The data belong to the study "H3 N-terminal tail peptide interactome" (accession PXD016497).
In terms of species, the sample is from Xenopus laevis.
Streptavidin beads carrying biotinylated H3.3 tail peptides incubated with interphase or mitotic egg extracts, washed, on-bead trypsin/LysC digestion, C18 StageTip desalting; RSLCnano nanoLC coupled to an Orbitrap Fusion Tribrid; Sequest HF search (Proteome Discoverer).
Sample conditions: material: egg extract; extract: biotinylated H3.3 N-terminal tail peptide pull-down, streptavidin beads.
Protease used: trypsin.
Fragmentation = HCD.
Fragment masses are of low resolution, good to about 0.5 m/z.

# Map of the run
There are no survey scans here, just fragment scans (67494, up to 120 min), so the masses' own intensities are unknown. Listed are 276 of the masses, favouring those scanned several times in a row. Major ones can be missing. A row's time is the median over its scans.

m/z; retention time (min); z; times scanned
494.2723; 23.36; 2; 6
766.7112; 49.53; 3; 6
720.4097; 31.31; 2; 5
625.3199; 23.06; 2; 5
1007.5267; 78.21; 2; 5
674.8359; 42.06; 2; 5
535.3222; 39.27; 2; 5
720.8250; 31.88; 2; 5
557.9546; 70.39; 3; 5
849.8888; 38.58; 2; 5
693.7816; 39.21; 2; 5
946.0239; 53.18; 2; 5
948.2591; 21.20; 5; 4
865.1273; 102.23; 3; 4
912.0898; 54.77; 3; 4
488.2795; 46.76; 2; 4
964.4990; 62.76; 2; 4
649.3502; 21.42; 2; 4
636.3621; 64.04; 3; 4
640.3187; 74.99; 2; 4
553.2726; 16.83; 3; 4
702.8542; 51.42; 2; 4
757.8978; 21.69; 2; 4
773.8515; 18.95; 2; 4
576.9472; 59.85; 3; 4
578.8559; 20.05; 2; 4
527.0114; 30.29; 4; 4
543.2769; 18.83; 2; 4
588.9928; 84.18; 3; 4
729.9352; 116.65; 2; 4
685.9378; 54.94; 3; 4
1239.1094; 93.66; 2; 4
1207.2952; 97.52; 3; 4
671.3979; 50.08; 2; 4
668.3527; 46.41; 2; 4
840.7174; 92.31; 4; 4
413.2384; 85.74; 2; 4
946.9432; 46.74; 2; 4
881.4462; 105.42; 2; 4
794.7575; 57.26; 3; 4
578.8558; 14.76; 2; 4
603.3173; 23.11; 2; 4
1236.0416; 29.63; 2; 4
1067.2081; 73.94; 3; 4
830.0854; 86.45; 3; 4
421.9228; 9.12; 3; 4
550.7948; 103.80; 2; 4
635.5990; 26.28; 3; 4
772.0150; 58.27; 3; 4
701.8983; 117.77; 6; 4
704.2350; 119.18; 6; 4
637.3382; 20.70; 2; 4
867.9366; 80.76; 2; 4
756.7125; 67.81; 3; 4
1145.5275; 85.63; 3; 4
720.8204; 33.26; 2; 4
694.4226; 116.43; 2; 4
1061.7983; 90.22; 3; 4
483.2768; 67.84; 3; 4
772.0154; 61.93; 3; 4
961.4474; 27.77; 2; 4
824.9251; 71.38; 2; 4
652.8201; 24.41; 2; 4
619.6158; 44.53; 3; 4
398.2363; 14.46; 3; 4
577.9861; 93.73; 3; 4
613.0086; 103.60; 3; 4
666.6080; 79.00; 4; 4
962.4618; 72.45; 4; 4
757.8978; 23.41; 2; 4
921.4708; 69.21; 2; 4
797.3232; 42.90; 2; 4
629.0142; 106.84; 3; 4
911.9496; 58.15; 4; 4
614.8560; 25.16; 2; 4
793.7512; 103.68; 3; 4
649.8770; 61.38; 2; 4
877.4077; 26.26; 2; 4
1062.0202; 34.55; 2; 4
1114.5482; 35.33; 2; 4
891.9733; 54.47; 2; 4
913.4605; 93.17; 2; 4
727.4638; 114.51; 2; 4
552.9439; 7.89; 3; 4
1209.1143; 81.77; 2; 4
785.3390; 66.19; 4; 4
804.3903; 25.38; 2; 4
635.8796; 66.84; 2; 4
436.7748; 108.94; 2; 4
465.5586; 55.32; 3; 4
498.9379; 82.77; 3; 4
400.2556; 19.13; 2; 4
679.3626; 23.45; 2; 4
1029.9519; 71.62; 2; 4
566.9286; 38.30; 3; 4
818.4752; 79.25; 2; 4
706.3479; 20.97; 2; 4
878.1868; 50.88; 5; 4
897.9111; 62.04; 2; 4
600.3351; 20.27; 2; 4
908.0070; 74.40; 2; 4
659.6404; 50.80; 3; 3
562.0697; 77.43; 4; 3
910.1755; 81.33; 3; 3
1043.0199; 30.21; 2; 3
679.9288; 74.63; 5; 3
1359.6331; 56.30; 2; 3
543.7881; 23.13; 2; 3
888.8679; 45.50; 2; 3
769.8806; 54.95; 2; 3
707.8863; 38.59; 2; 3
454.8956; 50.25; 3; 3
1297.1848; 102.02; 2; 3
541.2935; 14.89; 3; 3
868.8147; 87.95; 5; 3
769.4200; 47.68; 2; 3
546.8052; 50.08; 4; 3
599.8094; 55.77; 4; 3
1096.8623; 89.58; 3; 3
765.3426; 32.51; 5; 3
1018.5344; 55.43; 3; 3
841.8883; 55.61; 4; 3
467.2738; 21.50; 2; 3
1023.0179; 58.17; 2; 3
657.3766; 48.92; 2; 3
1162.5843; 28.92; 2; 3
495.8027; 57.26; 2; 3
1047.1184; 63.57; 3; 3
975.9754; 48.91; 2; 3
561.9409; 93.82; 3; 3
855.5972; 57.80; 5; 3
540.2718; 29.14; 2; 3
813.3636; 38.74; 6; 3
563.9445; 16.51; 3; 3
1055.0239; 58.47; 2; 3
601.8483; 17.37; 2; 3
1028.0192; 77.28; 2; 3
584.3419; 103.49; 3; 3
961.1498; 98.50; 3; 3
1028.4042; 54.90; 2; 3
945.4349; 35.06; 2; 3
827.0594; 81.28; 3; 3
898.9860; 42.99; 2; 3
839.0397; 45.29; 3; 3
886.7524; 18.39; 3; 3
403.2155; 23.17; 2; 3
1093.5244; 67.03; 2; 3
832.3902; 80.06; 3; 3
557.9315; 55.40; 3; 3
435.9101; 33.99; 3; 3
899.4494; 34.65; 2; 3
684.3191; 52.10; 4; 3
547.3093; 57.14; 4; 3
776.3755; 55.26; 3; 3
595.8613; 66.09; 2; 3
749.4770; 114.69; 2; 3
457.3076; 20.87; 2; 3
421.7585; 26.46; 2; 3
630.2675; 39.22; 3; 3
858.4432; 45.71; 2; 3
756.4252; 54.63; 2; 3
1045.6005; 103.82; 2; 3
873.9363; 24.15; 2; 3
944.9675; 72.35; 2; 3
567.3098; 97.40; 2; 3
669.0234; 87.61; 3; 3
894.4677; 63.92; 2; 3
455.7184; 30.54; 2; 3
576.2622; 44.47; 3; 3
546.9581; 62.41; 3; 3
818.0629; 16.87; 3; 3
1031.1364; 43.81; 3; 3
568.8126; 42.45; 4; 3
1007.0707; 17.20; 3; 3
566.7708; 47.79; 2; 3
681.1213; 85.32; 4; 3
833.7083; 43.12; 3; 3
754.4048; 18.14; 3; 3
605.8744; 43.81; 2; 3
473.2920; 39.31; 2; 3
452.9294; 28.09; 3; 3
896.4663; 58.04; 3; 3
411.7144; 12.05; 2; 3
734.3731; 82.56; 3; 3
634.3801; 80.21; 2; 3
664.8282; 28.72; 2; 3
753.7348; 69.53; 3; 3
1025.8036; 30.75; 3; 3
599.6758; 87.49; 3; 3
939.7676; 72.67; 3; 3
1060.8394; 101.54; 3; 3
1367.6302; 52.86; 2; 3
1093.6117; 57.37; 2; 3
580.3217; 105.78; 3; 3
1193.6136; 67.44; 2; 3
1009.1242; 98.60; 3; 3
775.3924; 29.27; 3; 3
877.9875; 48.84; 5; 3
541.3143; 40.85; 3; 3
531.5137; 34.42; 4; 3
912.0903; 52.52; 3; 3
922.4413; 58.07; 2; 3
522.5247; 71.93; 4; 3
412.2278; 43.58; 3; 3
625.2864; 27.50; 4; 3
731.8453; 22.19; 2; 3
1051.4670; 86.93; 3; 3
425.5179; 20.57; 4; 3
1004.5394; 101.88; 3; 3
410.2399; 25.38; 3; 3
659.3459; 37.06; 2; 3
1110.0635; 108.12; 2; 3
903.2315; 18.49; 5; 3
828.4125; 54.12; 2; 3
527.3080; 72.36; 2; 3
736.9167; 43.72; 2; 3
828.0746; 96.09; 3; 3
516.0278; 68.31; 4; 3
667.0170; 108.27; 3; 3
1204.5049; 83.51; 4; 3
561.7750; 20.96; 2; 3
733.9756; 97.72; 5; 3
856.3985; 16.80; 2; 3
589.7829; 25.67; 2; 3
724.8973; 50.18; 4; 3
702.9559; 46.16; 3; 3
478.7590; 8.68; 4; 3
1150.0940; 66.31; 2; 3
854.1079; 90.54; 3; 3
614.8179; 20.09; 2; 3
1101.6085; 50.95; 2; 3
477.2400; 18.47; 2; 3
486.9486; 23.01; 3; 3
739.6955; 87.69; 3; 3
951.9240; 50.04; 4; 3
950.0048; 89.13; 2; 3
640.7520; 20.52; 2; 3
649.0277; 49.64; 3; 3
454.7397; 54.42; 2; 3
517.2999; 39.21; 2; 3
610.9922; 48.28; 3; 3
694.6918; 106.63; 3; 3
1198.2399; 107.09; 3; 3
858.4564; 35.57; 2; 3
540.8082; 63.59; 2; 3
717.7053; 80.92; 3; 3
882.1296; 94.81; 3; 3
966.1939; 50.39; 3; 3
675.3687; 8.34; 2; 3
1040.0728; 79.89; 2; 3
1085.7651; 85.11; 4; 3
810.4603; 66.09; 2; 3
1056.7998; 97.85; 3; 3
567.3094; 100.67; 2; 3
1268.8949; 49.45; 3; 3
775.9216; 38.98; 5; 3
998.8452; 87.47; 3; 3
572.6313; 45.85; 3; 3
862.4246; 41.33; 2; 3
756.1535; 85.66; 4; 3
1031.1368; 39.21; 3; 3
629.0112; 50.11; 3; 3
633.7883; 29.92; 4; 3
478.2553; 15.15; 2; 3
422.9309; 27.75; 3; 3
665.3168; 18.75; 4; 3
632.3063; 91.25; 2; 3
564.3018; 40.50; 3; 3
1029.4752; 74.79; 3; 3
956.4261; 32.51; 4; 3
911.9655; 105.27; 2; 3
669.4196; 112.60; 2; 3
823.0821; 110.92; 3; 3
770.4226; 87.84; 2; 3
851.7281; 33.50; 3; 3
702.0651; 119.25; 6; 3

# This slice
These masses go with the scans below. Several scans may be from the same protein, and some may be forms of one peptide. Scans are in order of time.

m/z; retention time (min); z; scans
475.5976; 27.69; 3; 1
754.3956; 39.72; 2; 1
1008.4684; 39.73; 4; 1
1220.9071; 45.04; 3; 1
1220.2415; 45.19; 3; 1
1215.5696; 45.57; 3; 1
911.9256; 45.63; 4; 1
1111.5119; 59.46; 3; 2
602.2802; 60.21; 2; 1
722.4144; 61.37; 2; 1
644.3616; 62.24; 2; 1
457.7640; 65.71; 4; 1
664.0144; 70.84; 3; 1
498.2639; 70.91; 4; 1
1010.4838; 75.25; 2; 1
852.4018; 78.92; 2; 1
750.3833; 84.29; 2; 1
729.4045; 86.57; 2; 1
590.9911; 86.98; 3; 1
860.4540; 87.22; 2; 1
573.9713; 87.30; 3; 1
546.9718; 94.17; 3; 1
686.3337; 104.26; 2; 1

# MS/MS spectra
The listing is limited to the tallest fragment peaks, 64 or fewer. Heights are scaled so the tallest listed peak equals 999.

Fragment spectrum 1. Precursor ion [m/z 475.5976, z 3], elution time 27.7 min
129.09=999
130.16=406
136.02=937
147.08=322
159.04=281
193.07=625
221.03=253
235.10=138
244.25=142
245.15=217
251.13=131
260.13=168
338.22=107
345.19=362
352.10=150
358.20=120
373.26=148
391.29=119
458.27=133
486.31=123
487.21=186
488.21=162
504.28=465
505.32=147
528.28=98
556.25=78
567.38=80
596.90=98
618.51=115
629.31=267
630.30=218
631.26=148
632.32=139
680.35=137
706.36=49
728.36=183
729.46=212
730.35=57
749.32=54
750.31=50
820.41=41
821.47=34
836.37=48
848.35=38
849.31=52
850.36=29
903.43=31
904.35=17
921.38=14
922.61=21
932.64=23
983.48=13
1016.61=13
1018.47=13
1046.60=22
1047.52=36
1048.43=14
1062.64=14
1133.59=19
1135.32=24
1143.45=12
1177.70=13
Assignment: KYSDADIKPFLK (99%)
From: Cytoskeleton-associated protein 5-A (ckap5-a, Q9PT63)
Fragment assignments: 129.09 is y1-H2O | 136.02 is imm Y | 147.08 is y1 | 260.13 is y2 | 373.26 is y6++ | 486.31 is y4-H2O | 487.21 is y4-NH3 | 504.28 is y4 | 505.32 is y4 iso1 | 567.38 is y10++ | 680.35 is b6 | 903.43 is b8-H2O | 904.35 is b8-H2O iso1 | 921.38 is b8 | 1018.47 is b9 | 1046.60 is y9 | 1133.59 is y10

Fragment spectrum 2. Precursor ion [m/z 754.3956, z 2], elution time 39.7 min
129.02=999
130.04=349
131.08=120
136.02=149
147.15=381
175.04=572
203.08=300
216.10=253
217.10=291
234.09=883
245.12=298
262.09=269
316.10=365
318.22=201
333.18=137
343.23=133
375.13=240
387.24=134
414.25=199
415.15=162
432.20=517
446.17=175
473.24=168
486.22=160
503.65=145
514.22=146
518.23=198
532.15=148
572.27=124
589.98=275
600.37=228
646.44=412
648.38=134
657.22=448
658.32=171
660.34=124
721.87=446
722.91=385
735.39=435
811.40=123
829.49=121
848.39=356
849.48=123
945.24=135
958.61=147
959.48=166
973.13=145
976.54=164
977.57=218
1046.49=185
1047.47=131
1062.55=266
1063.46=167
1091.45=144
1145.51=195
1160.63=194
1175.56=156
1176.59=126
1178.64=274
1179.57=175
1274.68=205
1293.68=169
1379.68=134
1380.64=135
Assignment: TDISDKISSDLVSK (99%)
From: Cytoskeleton-associated protein 5-A (ckap5-a, Q9PT63)
Fragment assignments: 129.02 is y1-H2O | 147.15 is y1 | 216.10 is y2-H2O | 217.10 is b2 | 234.09 is y2 | 333.18 is y3 | 387.24 is b7++ | 446.17 is y4 | 514.22 is b5-H2O | 532.15 is b5 | 589.98 is y11++ | 646.44 is y12++ | 648.38 is y6 | 660.34 is b6 | 735.39 is y7 | 848.39 is y8 | 849.48 is y8 iso1 | 958.61 is y9-H2O | 976.54 is y9 | 1062.55 is b10 | 1063.46 is b10 iso1 | 1160.63 is y11-H2O | 1175.56 is b11 | 1176.59 is b11 iso1 | 1178.64 is y11 | 1179.57 is y11 iso1 | 1274.68 is b12

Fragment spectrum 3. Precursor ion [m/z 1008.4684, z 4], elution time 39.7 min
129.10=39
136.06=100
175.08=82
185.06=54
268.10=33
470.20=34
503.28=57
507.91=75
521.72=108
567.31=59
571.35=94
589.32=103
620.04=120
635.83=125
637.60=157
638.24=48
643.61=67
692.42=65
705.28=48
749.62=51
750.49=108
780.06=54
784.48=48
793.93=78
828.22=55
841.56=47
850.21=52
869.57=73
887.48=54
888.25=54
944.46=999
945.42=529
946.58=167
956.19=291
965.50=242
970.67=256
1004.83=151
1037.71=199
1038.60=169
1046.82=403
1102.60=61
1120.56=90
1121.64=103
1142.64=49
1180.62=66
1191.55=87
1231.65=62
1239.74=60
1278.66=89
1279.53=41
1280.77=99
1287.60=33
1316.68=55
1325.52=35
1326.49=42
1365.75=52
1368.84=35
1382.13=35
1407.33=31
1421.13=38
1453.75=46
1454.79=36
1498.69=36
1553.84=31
Assignment: ESREQFQHVELDSNQTYPSTTTSSSASSTNIDDLKK (90%)
From: Cytoskeleton-associated protein 5-A (ckap5-a, Q9PT63)
Fragment assignments: 129.10 is y1-H2O | 136.06 is imm Y | 503.28 is y4 | 521.72 is b8++ | 571.35 is b9++ | 635.83 is b10++ | 692.42 is b11++ | 887.48 is b7-H2O | 970.67 is y19++ | 1046.82 is b17++ | 1120.56 is y10 | 1191.55 is y11 | 1239.74 is b21++ | 1278.66 is y12 | 1279.53 is y12 iso1 | 1498.69 is b12 | 1553.84 is y15

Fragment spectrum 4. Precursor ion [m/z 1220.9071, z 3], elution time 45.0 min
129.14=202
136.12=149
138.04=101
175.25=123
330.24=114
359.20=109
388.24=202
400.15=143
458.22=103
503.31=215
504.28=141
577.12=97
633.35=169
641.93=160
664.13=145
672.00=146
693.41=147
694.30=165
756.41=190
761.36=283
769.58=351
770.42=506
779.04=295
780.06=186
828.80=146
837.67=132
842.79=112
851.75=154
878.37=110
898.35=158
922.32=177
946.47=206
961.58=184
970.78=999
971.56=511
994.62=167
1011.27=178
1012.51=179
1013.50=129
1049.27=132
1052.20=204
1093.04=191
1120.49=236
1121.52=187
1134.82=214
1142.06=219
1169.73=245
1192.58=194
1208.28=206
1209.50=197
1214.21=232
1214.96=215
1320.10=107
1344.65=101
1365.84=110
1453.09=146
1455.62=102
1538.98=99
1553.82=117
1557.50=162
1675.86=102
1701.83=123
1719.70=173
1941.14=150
Assignment: EQFQHVELDSNQTYPSTTTSSSASSTNIDDLKK picked at isotope +2 (99%)
From: Cytoskeleton-associated protein 5-A (ckap5-a, Q9PT63)
Fragment assignments: 136.12 is imm Y | 138.04 is y2++ | 388.24 is y3 | 503.31 is y4 | 779.04 is b13++ | 878.37 is y17++ | 898.35 is b7 | 922.32 is y18++ | 946.47 is y8 | 961.58 is y19-H2O++ | 970.78 is y19++ | 1052.20 is y20++ | 1120.49 is y10 | 1121.52 is y10 iso1 | 1134.82 is y31+++ | 1214.21 is precursor-H2O+++ | 1455.62 is b12 | 1553.82 is y15 | 1719.70 is b14

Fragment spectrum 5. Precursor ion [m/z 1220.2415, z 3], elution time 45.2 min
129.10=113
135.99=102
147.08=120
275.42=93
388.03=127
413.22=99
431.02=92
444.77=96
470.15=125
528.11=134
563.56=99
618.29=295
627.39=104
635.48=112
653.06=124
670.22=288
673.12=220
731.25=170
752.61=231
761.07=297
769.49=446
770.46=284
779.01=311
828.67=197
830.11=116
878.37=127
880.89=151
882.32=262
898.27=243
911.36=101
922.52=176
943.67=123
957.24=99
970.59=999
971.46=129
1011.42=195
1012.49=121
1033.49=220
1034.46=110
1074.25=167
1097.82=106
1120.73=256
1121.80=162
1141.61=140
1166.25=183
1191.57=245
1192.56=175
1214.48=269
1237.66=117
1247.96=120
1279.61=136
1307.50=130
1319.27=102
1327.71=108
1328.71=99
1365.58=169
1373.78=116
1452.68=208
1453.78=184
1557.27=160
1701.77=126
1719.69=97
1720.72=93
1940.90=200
Assignment: EQFQHVELDSNQTYPSTTTSSSASSTNIDDLKK (99%)
From: Cytoskeleton-associated protein 5-A (ckap5-a, Q9PT63)
Fragment assignments: 135.99 is imm Y | 147.08 is y1 | 618.29 is y5 | 670.22 is b5 | 731.25 is y6 | 769.49 is b6 | 770.46 is b6 iso1 | 779.01 is b13++ | 878.37 is y17++ | 898.27 is b7 | 970.59 is y19++ | 1011.42 is b8 | 1012.49 is b8 iso1 | 1033.49 is y9 | 1034.46 is y9 iso1 | 1191.57 is y11 | 1192.56 is y11 iso1 | 1365.58 is y13 | 1452.68 is y14 | 1453.78 is y14 iso1 | 1701.77 is y31++ or b14-H2O | 1719.69 is b14 | 1720.72 is b14 iso1

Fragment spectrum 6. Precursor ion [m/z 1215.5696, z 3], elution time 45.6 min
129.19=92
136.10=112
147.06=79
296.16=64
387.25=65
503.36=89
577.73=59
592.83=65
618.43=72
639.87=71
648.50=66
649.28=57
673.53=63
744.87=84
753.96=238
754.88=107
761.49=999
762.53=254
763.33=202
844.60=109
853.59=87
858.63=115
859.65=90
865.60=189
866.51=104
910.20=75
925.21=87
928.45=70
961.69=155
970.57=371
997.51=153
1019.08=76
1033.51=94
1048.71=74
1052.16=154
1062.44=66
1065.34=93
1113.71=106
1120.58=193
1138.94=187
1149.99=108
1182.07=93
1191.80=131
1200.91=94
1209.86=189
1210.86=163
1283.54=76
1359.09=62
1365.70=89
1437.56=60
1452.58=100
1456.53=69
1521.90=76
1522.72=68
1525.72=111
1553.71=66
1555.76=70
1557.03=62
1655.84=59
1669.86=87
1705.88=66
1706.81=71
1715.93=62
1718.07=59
Assignment: EQFQHVDLDSNQTYPSTTTSSSASSTNIDDLKK (90%)
From: a variant or close relative of Cytoskeleton-associated protein 5-A (ckap5-a, Q9PT63)
Fragment assignments: 129.19 is y1-H2O or y2-H2O++ | 136.10 is imm Y | 147.06 is y1 | 387.25 is b3-H2O | 503.36 is y4 | 618.43 is y5 | 639.87 is y12++ | 853.59 is b14++ | 928.45 is y8-H2O | 961.69 is y19-H2O++ | 970.57 is y19++ | 997.51 is b8 | 1033.51 is y9 | 1052.16 is y20++ | 1120.58 is y10 | 1191.80 is y11 | 1209.86 is precursor-H2O+++ | 1365.70 is y13 | 1452.58 is y14 | 1525.72 is b13-NH3 | 1553.71 is y15 | 1557.03 is y29++ | 1705.88 is b14 | 1706.81 is b14 iso1

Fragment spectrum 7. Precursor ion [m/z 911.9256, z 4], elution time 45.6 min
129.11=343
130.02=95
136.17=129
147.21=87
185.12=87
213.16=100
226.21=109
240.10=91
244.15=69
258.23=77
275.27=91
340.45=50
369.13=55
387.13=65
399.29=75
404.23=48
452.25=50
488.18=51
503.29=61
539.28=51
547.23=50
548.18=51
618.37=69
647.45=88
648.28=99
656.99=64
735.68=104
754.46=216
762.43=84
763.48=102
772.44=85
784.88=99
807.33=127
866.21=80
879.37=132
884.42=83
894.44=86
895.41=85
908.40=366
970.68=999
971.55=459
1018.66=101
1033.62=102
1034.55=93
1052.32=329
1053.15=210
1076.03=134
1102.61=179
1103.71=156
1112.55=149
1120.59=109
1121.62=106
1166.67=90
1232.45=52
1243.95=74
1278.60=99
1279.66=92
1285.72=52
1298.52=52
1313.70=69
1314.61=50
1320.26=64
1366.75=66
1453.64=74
The same neutral mass as scan 6, at another charge and at about the same time. Recurring here: that scan's y1, y4, y5, y9, y10, y19++ and y20++.
Assignment: EQFQHVDLDSNQTYPSTTTSSSASSTNIDDLKK (99%)
From: a variant or close relative of Cytoskeleton-associated protein 5-A (ckap5-a, Q9PT63)
Fragment assignments: 129.11 is y1-H2O | 136.17 is imm Y | 147.21 is y1 | 240.10 is b2-H2O | 275.27 is y2 | 387.13 is b3-H2O | 503.29 is y4 | 618.37 is y5 | 647.45 is y19+++ | 735.68 is y21+++ | 884.42 is b7 | 970.68 is y19++ | 1033.62 is y9 | 1052.32 is y20++ | 1102.61 is y21++ or y10-H2O | 1112.55 is b9 | 1120.59 is y10 | 1166.67 is y22++ | 1278.60 is y12 | 1279.66 is y12 iso1 | 1313.70 is b11 | 1314.61 is b11 iso1

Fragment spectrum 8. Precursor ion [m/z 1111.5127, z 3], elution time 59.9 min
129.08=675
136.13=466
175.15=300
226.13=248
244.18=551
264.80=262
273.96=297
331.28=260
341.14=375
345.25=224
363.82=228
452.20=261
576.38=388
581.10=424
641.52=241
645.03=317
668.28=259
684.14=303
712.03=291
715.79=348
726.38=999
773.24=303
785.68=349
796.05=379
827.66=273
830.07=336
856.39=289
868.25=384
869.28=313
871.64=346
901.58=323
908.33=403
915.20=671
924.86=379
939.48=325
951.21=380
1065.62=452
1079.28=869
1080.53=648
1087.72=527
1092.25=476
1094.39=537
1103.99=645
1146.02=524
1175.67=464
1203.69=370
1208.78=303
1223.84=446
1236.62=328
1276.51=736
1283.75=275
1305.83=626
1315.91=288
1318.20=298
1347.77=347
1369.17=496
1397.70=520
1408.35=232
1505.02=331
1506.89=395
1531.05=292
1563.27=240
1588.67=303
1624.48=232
Assignment: none found

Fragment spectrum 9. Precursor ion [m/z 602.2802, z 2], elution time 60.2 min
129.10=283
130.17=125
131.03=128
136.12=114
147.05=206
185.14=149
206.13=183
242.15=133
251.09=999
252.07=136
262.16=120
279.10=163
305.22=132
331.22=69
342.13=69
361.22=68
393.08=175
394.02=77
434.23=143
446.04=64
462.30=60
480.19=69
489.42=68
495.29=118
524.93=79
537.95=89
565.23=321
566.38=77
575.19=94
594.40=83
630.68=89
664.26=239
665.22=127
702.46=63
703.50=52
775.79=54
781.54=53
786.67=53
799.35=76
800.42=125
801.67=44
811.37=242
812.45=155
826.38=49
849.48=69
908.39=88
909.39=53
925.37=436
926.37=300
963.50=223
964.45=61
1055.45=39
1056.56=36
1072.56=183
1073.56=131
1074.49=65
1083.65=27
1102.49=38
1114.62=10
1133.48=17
Assignment: MFNFVMEGTK (99%)
From: Cytoskeleton-associated protein 5-A (ckap5-a, Q9PT63)
Fragment assignments: 129.10 is y1-H2O | 147.05 is y1 | 251.09 is a2 | 279.10 is b2 | 305.22 is y3 | 393.08 is b3 | 434.23 is y4 | 565.23 is y5 | 566.38 is y5 iso1 | 664.26 is y6 | 665.22 is y6 iso1 | 811.37 is y7 | 812.45 is y7 iso1 | 908.39 is y8-NH3 | 909.39 is y8-NH3 iso1 | 925.37 is y8 | 926.37 is y8 iso1 | 1055.45 is y9-NH3 | 1072.56 is y9 | 1073.56 is y9 iso1

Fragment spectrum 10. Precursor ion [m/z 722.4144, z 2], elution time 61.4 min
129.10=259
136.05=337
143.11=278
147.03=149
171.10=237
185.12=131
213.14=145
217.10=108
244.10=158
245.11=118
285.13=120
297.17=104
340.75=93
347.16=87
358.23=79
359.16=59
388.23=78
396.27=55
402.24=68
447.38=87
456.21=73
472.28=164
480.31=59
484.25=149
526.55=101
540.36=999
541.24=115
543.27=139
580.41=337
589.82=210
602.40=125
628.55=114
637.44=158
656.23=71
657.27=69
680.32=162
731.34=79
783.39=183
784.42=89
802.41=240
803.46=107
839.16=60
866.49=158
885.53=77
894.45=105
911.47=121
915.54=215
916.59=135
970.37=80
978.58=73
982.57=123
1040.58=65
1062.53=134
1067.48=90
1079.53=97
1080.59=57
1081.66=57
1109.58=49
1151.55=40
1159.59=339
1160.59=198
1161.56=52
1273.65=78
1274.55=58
Assignment: AVNPFLAEVDKLK (99%)
From: Cytoskeleton-associated protein 5-A (ckap5-a, Q9PT63)
Fragment assignments: 129.10 is y1-H2O | 143.11 is a2 | 147.03 is y1 | 171.10 is b2 | 285.13 is b3 | 388.23 is y3 | 580.41 is y10++ | 602.40 is y5 | 637.44 is y11++ | 731.34 is y6 | 802.41 is y7 | 803.46 is y7 iso1 | 915.54 is y8 | 916.59 is y8 iso1 | 1062.53 is y9 | 1159.59 is y10 | 1160.59 is y10 iso1 | 1273.65 is y11 | 1274.55 is y11 iso1

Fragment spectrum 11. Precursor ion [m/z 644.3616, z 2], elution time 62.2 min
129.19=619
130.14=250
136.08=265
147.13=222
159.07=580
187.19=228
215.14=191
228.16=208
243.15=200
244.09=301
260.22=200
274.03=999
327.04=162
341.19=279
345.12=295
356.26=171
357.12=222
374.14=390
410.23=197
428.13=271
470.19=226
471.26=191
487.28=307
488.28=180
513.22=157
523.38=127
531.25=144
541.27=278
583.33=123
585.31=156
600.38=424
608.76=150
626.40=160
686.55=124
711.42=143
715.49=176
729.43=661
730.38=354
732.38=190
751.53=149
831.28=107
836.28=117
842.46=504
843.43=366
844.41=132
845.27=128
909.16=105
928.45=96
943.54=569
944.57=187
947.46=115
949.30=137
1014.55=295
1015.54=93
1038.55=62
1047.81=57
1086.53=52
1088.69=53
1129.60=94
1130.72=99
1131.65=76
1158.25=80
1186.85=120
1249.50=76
Assignment: TGDATIEIINLK (99%)
From: Coxsackievirus and adenovirus receptor homolog isoform X1 (cxadr.L, A0A1L8HCY3)
Fragment assignments: 147.13 is y1 | 159.07 is b2 | 243.15 is y2-NH3 | 260.22 is y2 | 274.03 is b3 | 327.04 is b4-H2O | 345.12 is b4 | 356.26 is y3-H2O or y6-H2O++ | 374.14 is y3 | 428.13 is b5-H2O | 470.19 is y4-NH3 | 487.28 is y4 | 531.25 is a6 | 541.27 is b6-H2O | 583.33 is y5-NH3 | 600.38 is y5 | 711.42 is y6-H2O | 729.43 is y6 | 730.38 is y6 iso1 | 842.46 is y7 | 943.54 is y8 | 944.57 is y8 iso1 | 1014.55 is y9 | 1015.54 is y9 iso1 | 1129.60 is y10

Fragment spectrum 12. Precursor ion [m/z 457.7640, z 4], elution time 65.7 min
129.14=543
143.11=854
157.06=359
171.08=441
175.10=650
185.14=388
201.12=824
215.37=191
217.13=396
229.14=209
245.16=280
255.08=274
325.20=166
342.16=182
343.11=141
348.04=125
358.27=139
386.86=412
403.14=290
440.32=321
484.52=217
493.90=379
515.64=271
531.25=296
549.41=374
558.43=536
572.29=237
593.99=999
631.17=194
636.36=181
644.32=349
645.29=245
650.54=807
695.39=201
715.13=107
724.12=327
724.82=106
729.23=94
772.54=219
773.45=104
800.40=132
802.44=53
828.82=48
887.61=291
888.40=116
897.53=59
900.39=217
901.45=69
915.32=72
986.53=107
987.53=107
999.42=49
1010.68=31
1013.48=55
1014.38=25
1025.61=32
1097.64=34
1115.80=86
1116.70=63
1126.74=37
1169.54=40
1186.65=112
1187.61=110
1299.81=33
Compared with scan 10, this peptide measures about 384.21 Da heavier. The peaks in common include that scan's b2. Shifted by that mass: scan 10's y1 to 531.25 (y4 here), y5 to 986.53 (y8 here), y7 to 1186.65 (y10 here), y8 to 1299.81 (y11 here).
Assignment: AVNPFLAEVDKLKLDR (99%)
From: Cytoskeleton-associated protein 5-A (ckap5-a, Q9PT63)
Fragment assignments: 143.11 is a2 | 157.06 is y1-H2O | 171.08 is b2 | 175.10 is y1 | 386.86 is y6++ | 403.14 is y3 | 493.90 is y8++ | 515.64 is y13+++ | 531.25 is y4 | 549.41 is y9-H2O++ | 558.43 is y9++ | 593.99 is y10++ | 644.32 is y5 | 650.54 is y11++ | 695.39 is b7-H2O | 724.12 is y12++ | 772.54 is y6 or y13++ | 887.61 is y7 | 986.53 is y8 | 1097.64 is y9-H2O | 1169.54 is y10-NH3 | 1186.65 is y10 | 1299.81 is y11

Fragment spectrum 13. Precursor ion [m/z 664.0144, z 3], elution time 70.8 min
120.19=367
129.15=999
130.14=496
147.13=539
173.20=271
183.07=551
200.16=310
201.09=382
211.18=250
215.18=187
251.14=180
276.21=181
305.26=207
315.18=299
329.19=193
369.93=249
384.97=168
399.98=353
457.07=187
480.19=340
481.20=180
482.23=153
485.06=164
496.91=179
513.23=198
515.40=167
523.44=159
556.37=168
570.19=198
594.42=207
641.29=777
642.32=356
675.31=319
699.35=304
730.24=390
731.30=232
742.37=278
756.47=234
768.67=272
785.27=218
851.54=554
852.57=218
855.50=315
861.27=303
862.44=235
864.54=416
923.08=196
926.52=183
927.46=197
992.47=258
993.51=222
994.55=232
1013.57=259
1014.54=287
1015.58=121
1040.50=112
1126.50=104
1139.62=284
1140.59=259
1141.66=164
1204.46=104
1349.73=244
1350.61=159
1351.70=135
Assignment: KAQEALPIFMMHIGFEK (99%)
From: Cytoskeleton-associated protein 5-A (ckap5-a, Q9PT63)
Fragment assignments: 120.19 is imm F | 129.15 is y1-H2O | 147.13 is y1 | 183.07 is b2-NH3 | 200.16 is b2 | 276.21 is y2 | 369.93 is b7++ | 457.07 is b4 | 480.19 is y4 | 496.91 is y8++ | 523.44 is b14+++ | 556.37 is b10-H2O++ | 570.19 is y9++ | 641.29 is b6 | 642.32 is b6 iso1 | 675.31 is y11++ | 699.35 is b12++ | 730.24 is y6 | 731.30 is y6 iso1 | 851.54 is b8 | 852.57 is b8 iso1 | 861.27 is y7 | 992.47 is y8 | 1139.62 is y9 | 1140.59 is y9 iso1 | 1349.73 is y11 | 1350.61 is y11 iso1

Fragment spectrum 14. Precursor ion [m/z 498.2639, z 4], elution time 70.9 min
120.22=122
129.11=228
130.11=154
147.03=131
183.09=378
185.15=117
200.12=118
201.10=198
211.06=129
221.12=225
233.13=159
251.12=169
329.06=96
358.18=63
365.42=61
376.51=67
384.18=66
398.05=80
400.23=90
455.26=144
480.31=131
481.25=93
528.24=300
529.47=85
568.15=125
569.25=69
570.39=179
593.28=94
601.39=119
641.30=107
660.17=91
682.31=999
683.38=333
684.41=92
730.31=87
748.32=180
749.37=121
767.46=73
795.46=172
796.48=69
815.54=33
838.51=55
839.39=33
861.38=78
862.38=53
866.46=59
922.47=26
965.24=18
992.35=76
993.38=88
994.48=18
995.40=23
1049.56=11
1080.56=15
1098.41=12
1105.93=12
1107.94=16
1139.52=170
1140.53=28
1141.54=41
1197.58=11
The same neutral mass as scan 13, at another charge and at about the same time. Recurring here: that scan's b6, y1, y4, y6, y7, y8, y9 and y9++.
Assignment: KAQEALPIFMMHIGFEK (99%)
From: Cytoskeleton-associated protein 5-A (ckap5-a, Q9PT63)
Fragment assignments: 129.11 is y1-H2O | 147.03 is y1 | 183.09 is b2-NH3 | 200.12 is b2 | 480.31 is y4 | 528.24 is b5 | 570.39 is y9++ | 593.28 is y5 | 641.30 is b6 | 730.31 is y6 | 767.46 is y13++ | 861.38 is y7 | 862.38 is y7 iso1 | 992.35 is y8 | 1139.52 is y9 | 1140.53 is y9 iso1

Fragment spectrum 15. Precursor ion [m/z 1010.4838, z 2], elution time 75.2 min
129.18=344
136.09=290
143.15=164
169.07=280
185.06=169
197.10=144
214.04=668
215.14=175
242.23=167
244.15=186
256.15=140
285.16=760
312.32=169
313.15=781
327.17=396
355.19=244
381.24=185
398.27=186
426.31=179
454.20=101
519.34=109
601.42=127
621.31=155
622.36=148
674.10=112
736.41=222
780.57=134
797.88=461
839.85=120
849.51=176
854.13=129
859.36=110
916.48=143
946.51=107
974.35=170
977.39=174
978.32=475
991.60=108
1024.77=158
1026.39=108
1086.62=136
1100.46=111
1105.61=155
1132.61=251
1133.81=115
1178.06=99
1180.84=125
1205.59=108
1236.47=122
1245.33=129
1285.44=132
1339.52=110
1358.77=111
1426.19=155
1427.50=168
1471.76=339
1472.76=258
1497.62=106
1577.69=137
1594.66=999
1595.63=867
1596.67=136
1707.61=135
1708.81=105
Assignment: AAAVLPASCMQQLDSSNWK (99%)
From: Cytoskeleton-associated protein 5-A (ckap5-a, Q9PT63)
Fragment assignments: 129.18 is y1-H2O | 143.15 is b2 | 197.10 is b3-NH3 | 214.04 is b3 | 285.16 is a4 | 313.15 is b4 | 398.27 is a5 | 426.31 is b5 | 621.31 is y5 | 736.41 is y6 | 797.88 is y14++ | 849.51 is y7 | 977.39 is y8 | 1026.39 is b11-NH3 | 1105.61 is y9 | 1236.47 is y10 | 1339.52 is y11 | 1497.62 is y13 | 1577.69 is y14-NH3 | 1594.66 is y14 | 1595.63 is y14 iso1 | 1707.61 is y15 | 1708.81 is y15 iso1

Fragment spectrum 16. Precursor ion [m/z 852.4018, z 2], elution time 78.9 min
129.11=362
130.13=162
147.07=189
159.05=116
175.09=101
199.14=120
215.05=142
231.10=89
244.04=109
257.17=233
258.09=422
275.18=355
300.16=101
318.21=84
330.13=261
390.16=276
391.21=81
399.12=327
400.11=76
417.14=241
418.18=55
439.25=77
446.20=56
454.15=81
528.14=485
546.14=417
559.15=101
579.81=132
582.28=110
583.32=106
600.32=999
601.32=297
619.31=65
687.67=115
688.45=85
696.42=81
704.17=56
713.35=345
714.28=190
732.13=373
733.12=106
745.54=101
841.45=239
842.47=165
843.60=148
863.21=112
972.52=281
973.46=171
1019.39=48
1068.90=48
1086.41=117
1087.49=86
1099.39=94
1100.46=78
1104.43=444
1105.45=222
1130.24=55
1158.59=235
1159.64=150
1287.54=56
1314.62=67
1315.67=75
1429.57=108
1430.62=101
Assignment: [Acetyl]-GDDSEWMKLPIDQK (99%)
From: Cytoskeleton-associated protein 5-A (ckap5-a, Q9PT63)
Fragment assignments: 129.11 is y1-H2O | 147.07 is y1 | 159.05 is imm W | 215.05 is b2 | 257.17 is y2-H2O | 258.09 is y2-NH3 | 275.18 is y2 | 330.13 is b3 | 390.16 is y3 | 391.21 is y3 iso1 | 399.12 is b4-H2O | 417.14 is b4 | 418.18 is b4 iso1 | 528.14 is b5-H2O | 546.14 is b5 | 579.81 is y9++ | 582.28 is y5-H2O | 600.32 is y5 | 601.32 is y5 iso1 | 696.42 is y6-NH3 | 704.17 is a6 | 713.35 is y6 | 732.13 is b6 | 733.12 is b6 iso1 | 745.54 is y12++ | 841.45 is y7 | 842.47 is y7 iso1 | 863.21 is b7 | 972.52 is y8 | 973.46 is y8 iso1 | 1086.41 is b9-H2O | 1087.49 is b9-H2O iso1 | 1104.43 is b9 | 1105.45 is b9 iso1 | 1158.59 is y9 | 1159.64 is y9 iso1 | 1287.54 is y10 | 1314.62 is b11 | 1429.57 is b12 | 1430.62 is b12 iso1

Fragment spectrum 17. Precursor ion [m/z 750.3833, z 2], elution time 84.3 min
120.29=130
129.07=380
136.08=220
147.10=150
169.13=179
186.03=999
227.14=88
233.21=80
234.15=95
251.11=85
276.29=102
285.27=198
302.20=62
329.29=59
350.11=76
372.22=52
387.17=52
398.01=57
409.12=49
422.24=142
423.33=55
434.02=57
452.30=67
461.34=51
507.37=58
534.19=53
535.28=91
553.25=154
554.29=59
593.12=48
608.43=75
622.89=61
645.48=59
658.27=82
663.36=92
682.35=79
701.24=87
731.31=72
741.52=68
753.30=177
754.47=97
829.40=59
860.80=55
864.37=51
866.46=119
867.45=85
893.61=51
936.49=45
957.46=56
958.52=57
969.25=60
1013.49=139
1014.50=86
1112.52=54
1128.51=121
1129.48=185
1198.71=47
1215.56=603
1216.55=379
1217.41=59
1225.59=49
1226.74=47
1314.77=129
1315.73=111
Assignment: ANVSDFLAEMFKK (99%)
From: Cytoskeleton-associated protein 5-A (ckap5-a, Q9PT63)
Fragment assignments: 129.07 is y1-H2O | 147.10 is y1 | 169.13 is b2-NH3 | 186.03 is b2 | 285.27 is b3 | 372.22 is b4 | 422.24 is y3 | 423.33 is y3 iso1 | 507.37 is y8++ | 535.28 is y4-H2O | 553.25 is y4 | 554.29 is y4 iso1 | 608.43 is y10++ | 658.27 is y11++ | 682.35 is y5 | 741.52 is precursor-H2O++ | 753.30 is y6 | 754.47 is y6 iso1 | 866.46 is y7 | 867.45 is y7 iso1 | 1013.49 is y8 | 1014.50 is y8 iso1 | 1128.51 is y9 | 1215.56 is y10 | 1216.55 is y10 iso1 | 1225.59 is b11 | 1226.74 is b11 iso1 | 1314.77 is y11 | 1315.73 is y11 iso1

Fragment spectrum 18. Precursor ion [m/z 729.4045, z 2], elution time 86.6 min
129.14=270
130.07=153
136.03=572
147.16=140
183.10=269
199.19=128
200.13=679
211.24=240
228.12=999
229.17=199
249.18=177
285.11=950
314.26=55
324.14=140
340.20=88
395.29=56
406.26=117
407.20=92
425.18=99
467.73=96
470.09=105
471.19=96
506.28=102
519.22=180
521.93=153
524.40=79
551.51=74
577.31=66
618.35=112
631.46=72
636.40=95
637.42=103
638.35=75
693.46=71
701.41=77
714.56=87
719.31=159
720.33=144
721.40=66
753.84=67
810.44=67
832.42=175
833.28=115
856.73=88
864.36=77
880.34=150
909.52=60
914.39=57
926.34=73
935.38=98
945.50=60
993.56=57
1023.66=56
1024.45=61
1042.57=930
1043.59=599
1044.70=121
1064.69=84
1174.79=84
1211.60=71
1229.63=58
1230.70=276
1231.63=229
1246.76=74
Assignment: NLGMPIITVLGDSK (99%)
From: Cytoskeleton-associated protein 5-A (ckap5-a, Q9PT63)
Fragment assignments: 129.14 is y1-H2O | 147.16 is y1 | 200.13 is a2 | 228.12 is b2 | 285.11 is b3 | 406.26 is y4 | 519.22 is y5 | 521.93 is y10++ | 618.35 is y6 | 701.41 is y7-H2O | 719.31 is y7 | 832.42 is y8 | 833.28 is y8 iso1 | 945.50 is y9 | 1042.57 is y10 | 1043.59 is y10 iso1 | 1230.70 is y12 | 1231.63 is y12 iso1

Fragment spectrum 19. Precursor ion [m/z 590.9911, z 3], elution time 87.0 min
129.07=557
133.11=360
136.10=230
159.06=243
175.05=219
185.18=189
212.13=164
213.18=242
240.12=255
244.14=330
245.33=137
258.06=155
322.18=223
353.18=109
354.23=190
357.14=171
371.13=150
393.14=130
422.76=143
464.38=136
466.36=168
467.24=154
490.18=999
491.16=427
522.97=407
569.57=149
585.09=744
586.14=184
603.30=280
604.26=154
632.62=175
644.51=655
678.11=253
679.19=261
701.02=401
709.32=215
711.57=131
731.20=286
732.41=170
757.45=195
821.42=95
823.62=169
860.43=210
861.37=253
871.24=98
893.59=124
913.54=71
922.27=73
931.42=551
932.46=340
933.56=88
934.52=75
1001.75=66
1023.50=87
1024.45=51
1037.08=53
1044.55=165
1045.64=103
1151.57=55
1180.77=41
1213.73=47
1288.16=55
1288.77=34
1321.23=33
Assignment: QELLGWLAEKLPSMR (99%)
From: Cytoskeleton-associated protein 5-A (ckap5-a, Q9PT63)
Fragment assignments: 159.06 is imm W | 175.05 is y1 | 240.12 is b2-H2O | 258.06 is b2 | 353.18 is b3-H2O | 371.13 is b3 | 393.14 is y3 | 466.36 is y8++ | 490.18 is y4 | 491.16 is y4 iso1 | 522.97 is y9++ | 603.30 is y5 | 644.51 is y11++ | 701.02 is y12++ | 709.32 is b6-H2O | 757.45 is y13++ | 860.43 is y7 | 913.54 is y8-H2O | 931.42 is y8 | 932.46 is y8 iso1 | 1023.50 is b9-NH3 | 1024.45 is b9-NH3 iso1 | 1044.55 is y9 | 1045.64 is y9 iso1 | 1151.57 is b10-NH3 | 1213.73 is y10-NH3

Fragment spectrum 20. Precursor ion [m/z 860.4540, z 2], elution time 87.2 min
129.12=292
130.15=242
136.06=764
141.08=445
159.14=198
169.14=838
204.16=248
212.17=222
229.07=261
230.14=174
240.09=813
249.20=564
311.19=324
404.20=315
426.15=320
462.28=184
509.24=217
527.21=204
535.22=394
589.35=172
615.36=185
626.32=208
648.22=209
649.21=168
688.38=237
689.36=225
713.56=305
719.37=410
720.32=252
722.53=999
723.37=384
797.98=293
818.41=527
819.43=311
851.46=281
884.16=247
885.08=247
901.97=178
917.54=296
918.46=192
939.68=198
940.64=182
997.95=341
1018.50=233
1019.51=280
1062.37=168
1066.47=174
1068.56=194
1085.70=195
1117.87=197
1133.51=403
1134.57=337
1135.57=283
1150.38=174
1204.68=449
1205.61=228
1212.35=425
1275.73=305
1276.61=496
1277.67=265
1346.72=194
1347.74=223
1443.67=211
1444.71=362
Assignment: LYPAAADTVVAIMAEGK (99%)
From: Malignant T-cell-amplified sequence 1-A (mcts1-a, Q5PPY1)
Fragment assignments: 129.12 is y1-H2O | 136.06 is imm Y | 204.16 is y2 | 249.20 is a2 | 404.20 is y4 | 535.22 is y5 | 648.22 is y6 | 719.37 is y7 | 722.53 is y15++ | 818.41 is y8 | 819.43 is y8 iso1 | 851.46 is precursor-H2O++ | 917.54 is y9 | 918.46 is y9 iso1 | 1018.50 is y10 | 1133.51 is y11 | 1134.57 is y11 iso1 | 1204.68 is y12 | 1205.61 is y12 iso1 | 1275.73 is y13 | 1346.72 is y14 | 1443.67 is y15

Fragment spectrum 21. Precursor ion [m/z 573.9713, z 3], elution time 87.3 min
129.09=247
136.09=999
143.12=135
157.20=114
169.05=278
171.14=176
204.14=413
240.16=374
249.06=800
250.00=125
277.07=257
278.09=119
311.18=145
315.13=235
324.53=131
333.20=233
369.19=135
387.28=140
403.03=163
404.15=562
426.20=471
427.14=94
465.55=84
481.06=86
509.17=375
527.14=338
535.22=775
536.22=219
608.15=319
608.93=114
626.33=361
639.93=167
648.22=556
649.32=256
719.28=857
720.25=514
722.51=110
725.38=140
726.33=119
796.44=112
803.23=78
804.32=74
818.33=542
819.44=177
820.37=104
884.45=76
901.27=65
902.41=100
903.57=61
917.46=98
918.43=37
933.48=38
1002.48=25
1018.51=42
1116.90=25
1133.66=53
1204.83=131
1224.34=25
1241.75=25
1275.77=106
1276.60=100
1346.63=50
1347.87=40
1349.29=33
The same neutral mass as scan 20, in a different charge state and at about the same time. Recurring here: scan 20's y6, y7, y8, y9, y10, y11, y14 and y15++.
Assignment: LYPAAADTVVAIMAEGK (99%)
From: Malignant T-cell-amplified sequence 1-A (mcts1-a, Q5PPY1)
Fragment assignments: 129.09 is y1-H2O | 136.09 is imm Y | 204.14 is y2 | 249.06 is a2 | 277.07 is b2 | 315.13 is y3-H2O | 324.53 is y6++ | 333.20 is y3 | 404.15 is y4 | 535.22 is y5 | 536.22 is y5 iso1 | 648.22 is y6 | 649.32 is y6 iso1 | 719.28 is y7 | 720.25 is y7 iso1 | 722.51 is y15++ | 803.23 is b8 | 818.33 is y8 | 819.44 is y8 iso1 | 884.45 is b9-H2O | 902.41 is b9 | 903.57 is b9 iso1 | 917.46 is y9 | 918.43 is y9 iso1 | 1018.51 is y10 | 1133.66 is y11 | 1346.63 is y14

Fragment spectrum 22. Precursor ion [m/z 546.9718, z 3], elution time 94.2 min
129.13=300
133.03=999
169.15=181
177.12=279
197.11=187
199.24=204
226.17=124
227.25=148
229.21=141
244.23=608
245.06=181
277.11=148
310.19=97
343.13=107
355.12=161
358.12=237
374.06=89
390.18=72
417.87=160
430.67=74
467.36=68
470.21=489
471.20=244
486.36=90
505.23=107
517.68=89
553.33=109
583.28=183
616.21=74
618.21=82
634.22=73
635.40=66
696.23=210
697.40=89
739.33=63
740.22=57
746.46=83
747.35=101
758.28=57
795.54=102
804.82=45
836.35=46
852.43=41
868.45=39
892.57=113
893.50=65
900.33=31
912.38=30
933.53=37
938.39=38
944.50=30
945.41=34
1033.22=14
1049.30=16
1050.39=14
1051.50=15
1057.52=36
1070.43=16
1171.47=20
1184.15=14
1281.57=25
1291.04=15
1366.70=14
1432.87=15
Assignment: LDEIFEPVLIPEPK (99%)
From: Cytoskeleton-associated protein 5-A (ckap5-a, Q9PT63)
Fragment assignments: 129.13 is y1-H2O | 226.17 is y2-H2O | 229.21 is b2 | 244.23 is y2 | 355.12 is y3-H2O | 358.12 is b3 | 470.21 is y4 | 583.28 is y5 | 618.21 is b5 | 747.35 is b6 | 795.54 is y7 | 892.57 is y8 | 893.50 is y8 iso1 | 1281.57 is y11

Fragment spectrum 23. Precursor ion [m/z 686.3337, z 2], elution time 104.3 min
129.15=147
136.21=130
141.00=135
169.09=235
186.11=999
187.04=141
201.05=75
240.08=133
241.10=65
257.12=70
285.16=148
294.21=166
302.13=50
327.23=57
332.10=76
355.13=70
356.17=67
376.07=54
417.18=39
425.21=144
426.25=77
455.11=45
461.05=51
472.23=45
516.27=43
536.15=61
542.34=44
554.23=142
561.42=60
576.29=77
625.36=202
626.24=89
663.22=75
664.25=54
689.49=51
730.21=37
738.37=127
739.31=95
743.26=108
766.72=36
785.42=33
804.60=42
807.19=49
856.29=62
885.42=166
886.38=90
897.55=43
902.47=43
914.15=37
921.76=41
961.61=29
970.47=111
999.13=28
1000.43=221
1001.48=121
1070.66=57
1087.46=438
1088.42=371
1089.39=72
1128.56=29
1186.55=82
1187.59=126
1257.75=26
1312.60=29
Compared with scan 17, the neutral mass is about 128.10 Da lighter. Shared peaks include that scan's b2 and b3. Shifted by that mass: scan 17's y3 to 294.21 (y2 here), y4 to 425.21 (y3 here), y5 to 554.23 (y4 here), y6 to 625.36 (y5 here), y7 to 738.37 (y6 here).
Assignment: ANVSDFLAEMFK (99%)
From: Cytoskeleton-associated protein 5-A (ckap5-a, Q9PT63)
Fragment assignments: 129.15 is y1-H2O | 169.09 is b2-NH3 | 186.11 is b2 | 257.12 is a3 | 285.16 is b3 | 294.21 is y2 | 355.13 is b4-NH3 | 425.21 is y3 | 536.15 is y4-H2O | 554.23 is y4 | 625.36 is y5 | 626.24 is y5 iso1 | 738.37 is y6 | 885.42 is y7 | 886.38 is y7 iso1 | 1000.43 is y8 | 1001.48 is y8 iso1 | 1087.46 is y9 | 1088.42 is y9 iso1 | 1186.55 is y10

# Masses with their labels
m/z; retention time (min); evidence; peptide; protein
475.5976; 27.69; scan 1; KYSDADIKPFLK; ckap5-a
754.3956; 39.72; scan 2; TDISDKISSDLVSK; ckap5-a
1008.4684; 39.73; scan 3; ESREQFQHVELDSNQTYPSTTTSSSASSTNIDDLKK; ckap5-a
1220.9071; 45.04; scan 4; EQFQHVELDSNQTYPSTTTSSSASSTNIDDLKK picked at isotope +2; ckap5-a
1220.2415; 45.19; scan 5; EQFQHVELDSNQTYPSTTTSSSASSTNIDDLKK; ckap5-a
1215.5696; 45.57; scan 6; EQFQHVDLDSNQTYPSTTTSSSASSTNIDDLKK; a variant or close relative of ckap5-a
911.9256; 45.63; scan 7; EQFQHVDLDSNQTYPSTTTSSSASSTNIDDLKK; a variant or close relative of ckap5-a
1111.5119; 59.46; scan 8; not assigned; -
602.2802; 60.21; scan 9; MFNFVMEGTK; ckap5-a
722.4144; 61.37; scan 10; AVNPFLAEVDKLK; ckap5-a
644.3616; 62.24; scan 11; TGDATIEIINLK; cxadr.L
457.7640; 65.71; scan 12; AVNPFLAEVDKLKLDR; ckap5-a
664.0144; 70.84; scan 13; KAQEALPIFMMHIGFEK; ckap5-a
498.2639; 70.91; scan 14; KAQEALPIFMMHIGFEK; ckap5-a
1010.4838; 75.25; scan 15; AAAVLPASCMQQLDSSNWK; ckap5-a
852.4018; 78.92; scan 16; [Acetyl]-GDDSEWMKLPIDQK; ckap5-a
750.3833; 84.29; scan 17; ANVSDFLAEMFKK; ckap5-a
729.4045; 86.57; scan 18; NLGMPIITVLGDSK; ckap5-a
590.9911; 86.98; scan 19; QELLGWLAEKLPSMR; ckap5-a
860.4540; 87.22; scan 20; LYPAAADTVVAIMAEGK; mcts1-a
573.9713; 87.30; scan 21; LYPAAADTVVAIMAEGK; mcts1-a
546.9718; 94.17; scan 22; LDEIFEPVLIPEPK; ckap5-a
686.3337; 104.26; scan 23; ANVSDFLAEMFK; ckap5-a

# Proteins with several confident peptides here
- Scans 1, 2, 3, 4, 5, 6, 7, 9, 10, 12, 13, 14, 15, 16, 17, 18, 19, 22 and 23: 16 peptides of Cytoskeleton-associated protein 5-A (ckap5-a, Q9PT63) or of its close relatives.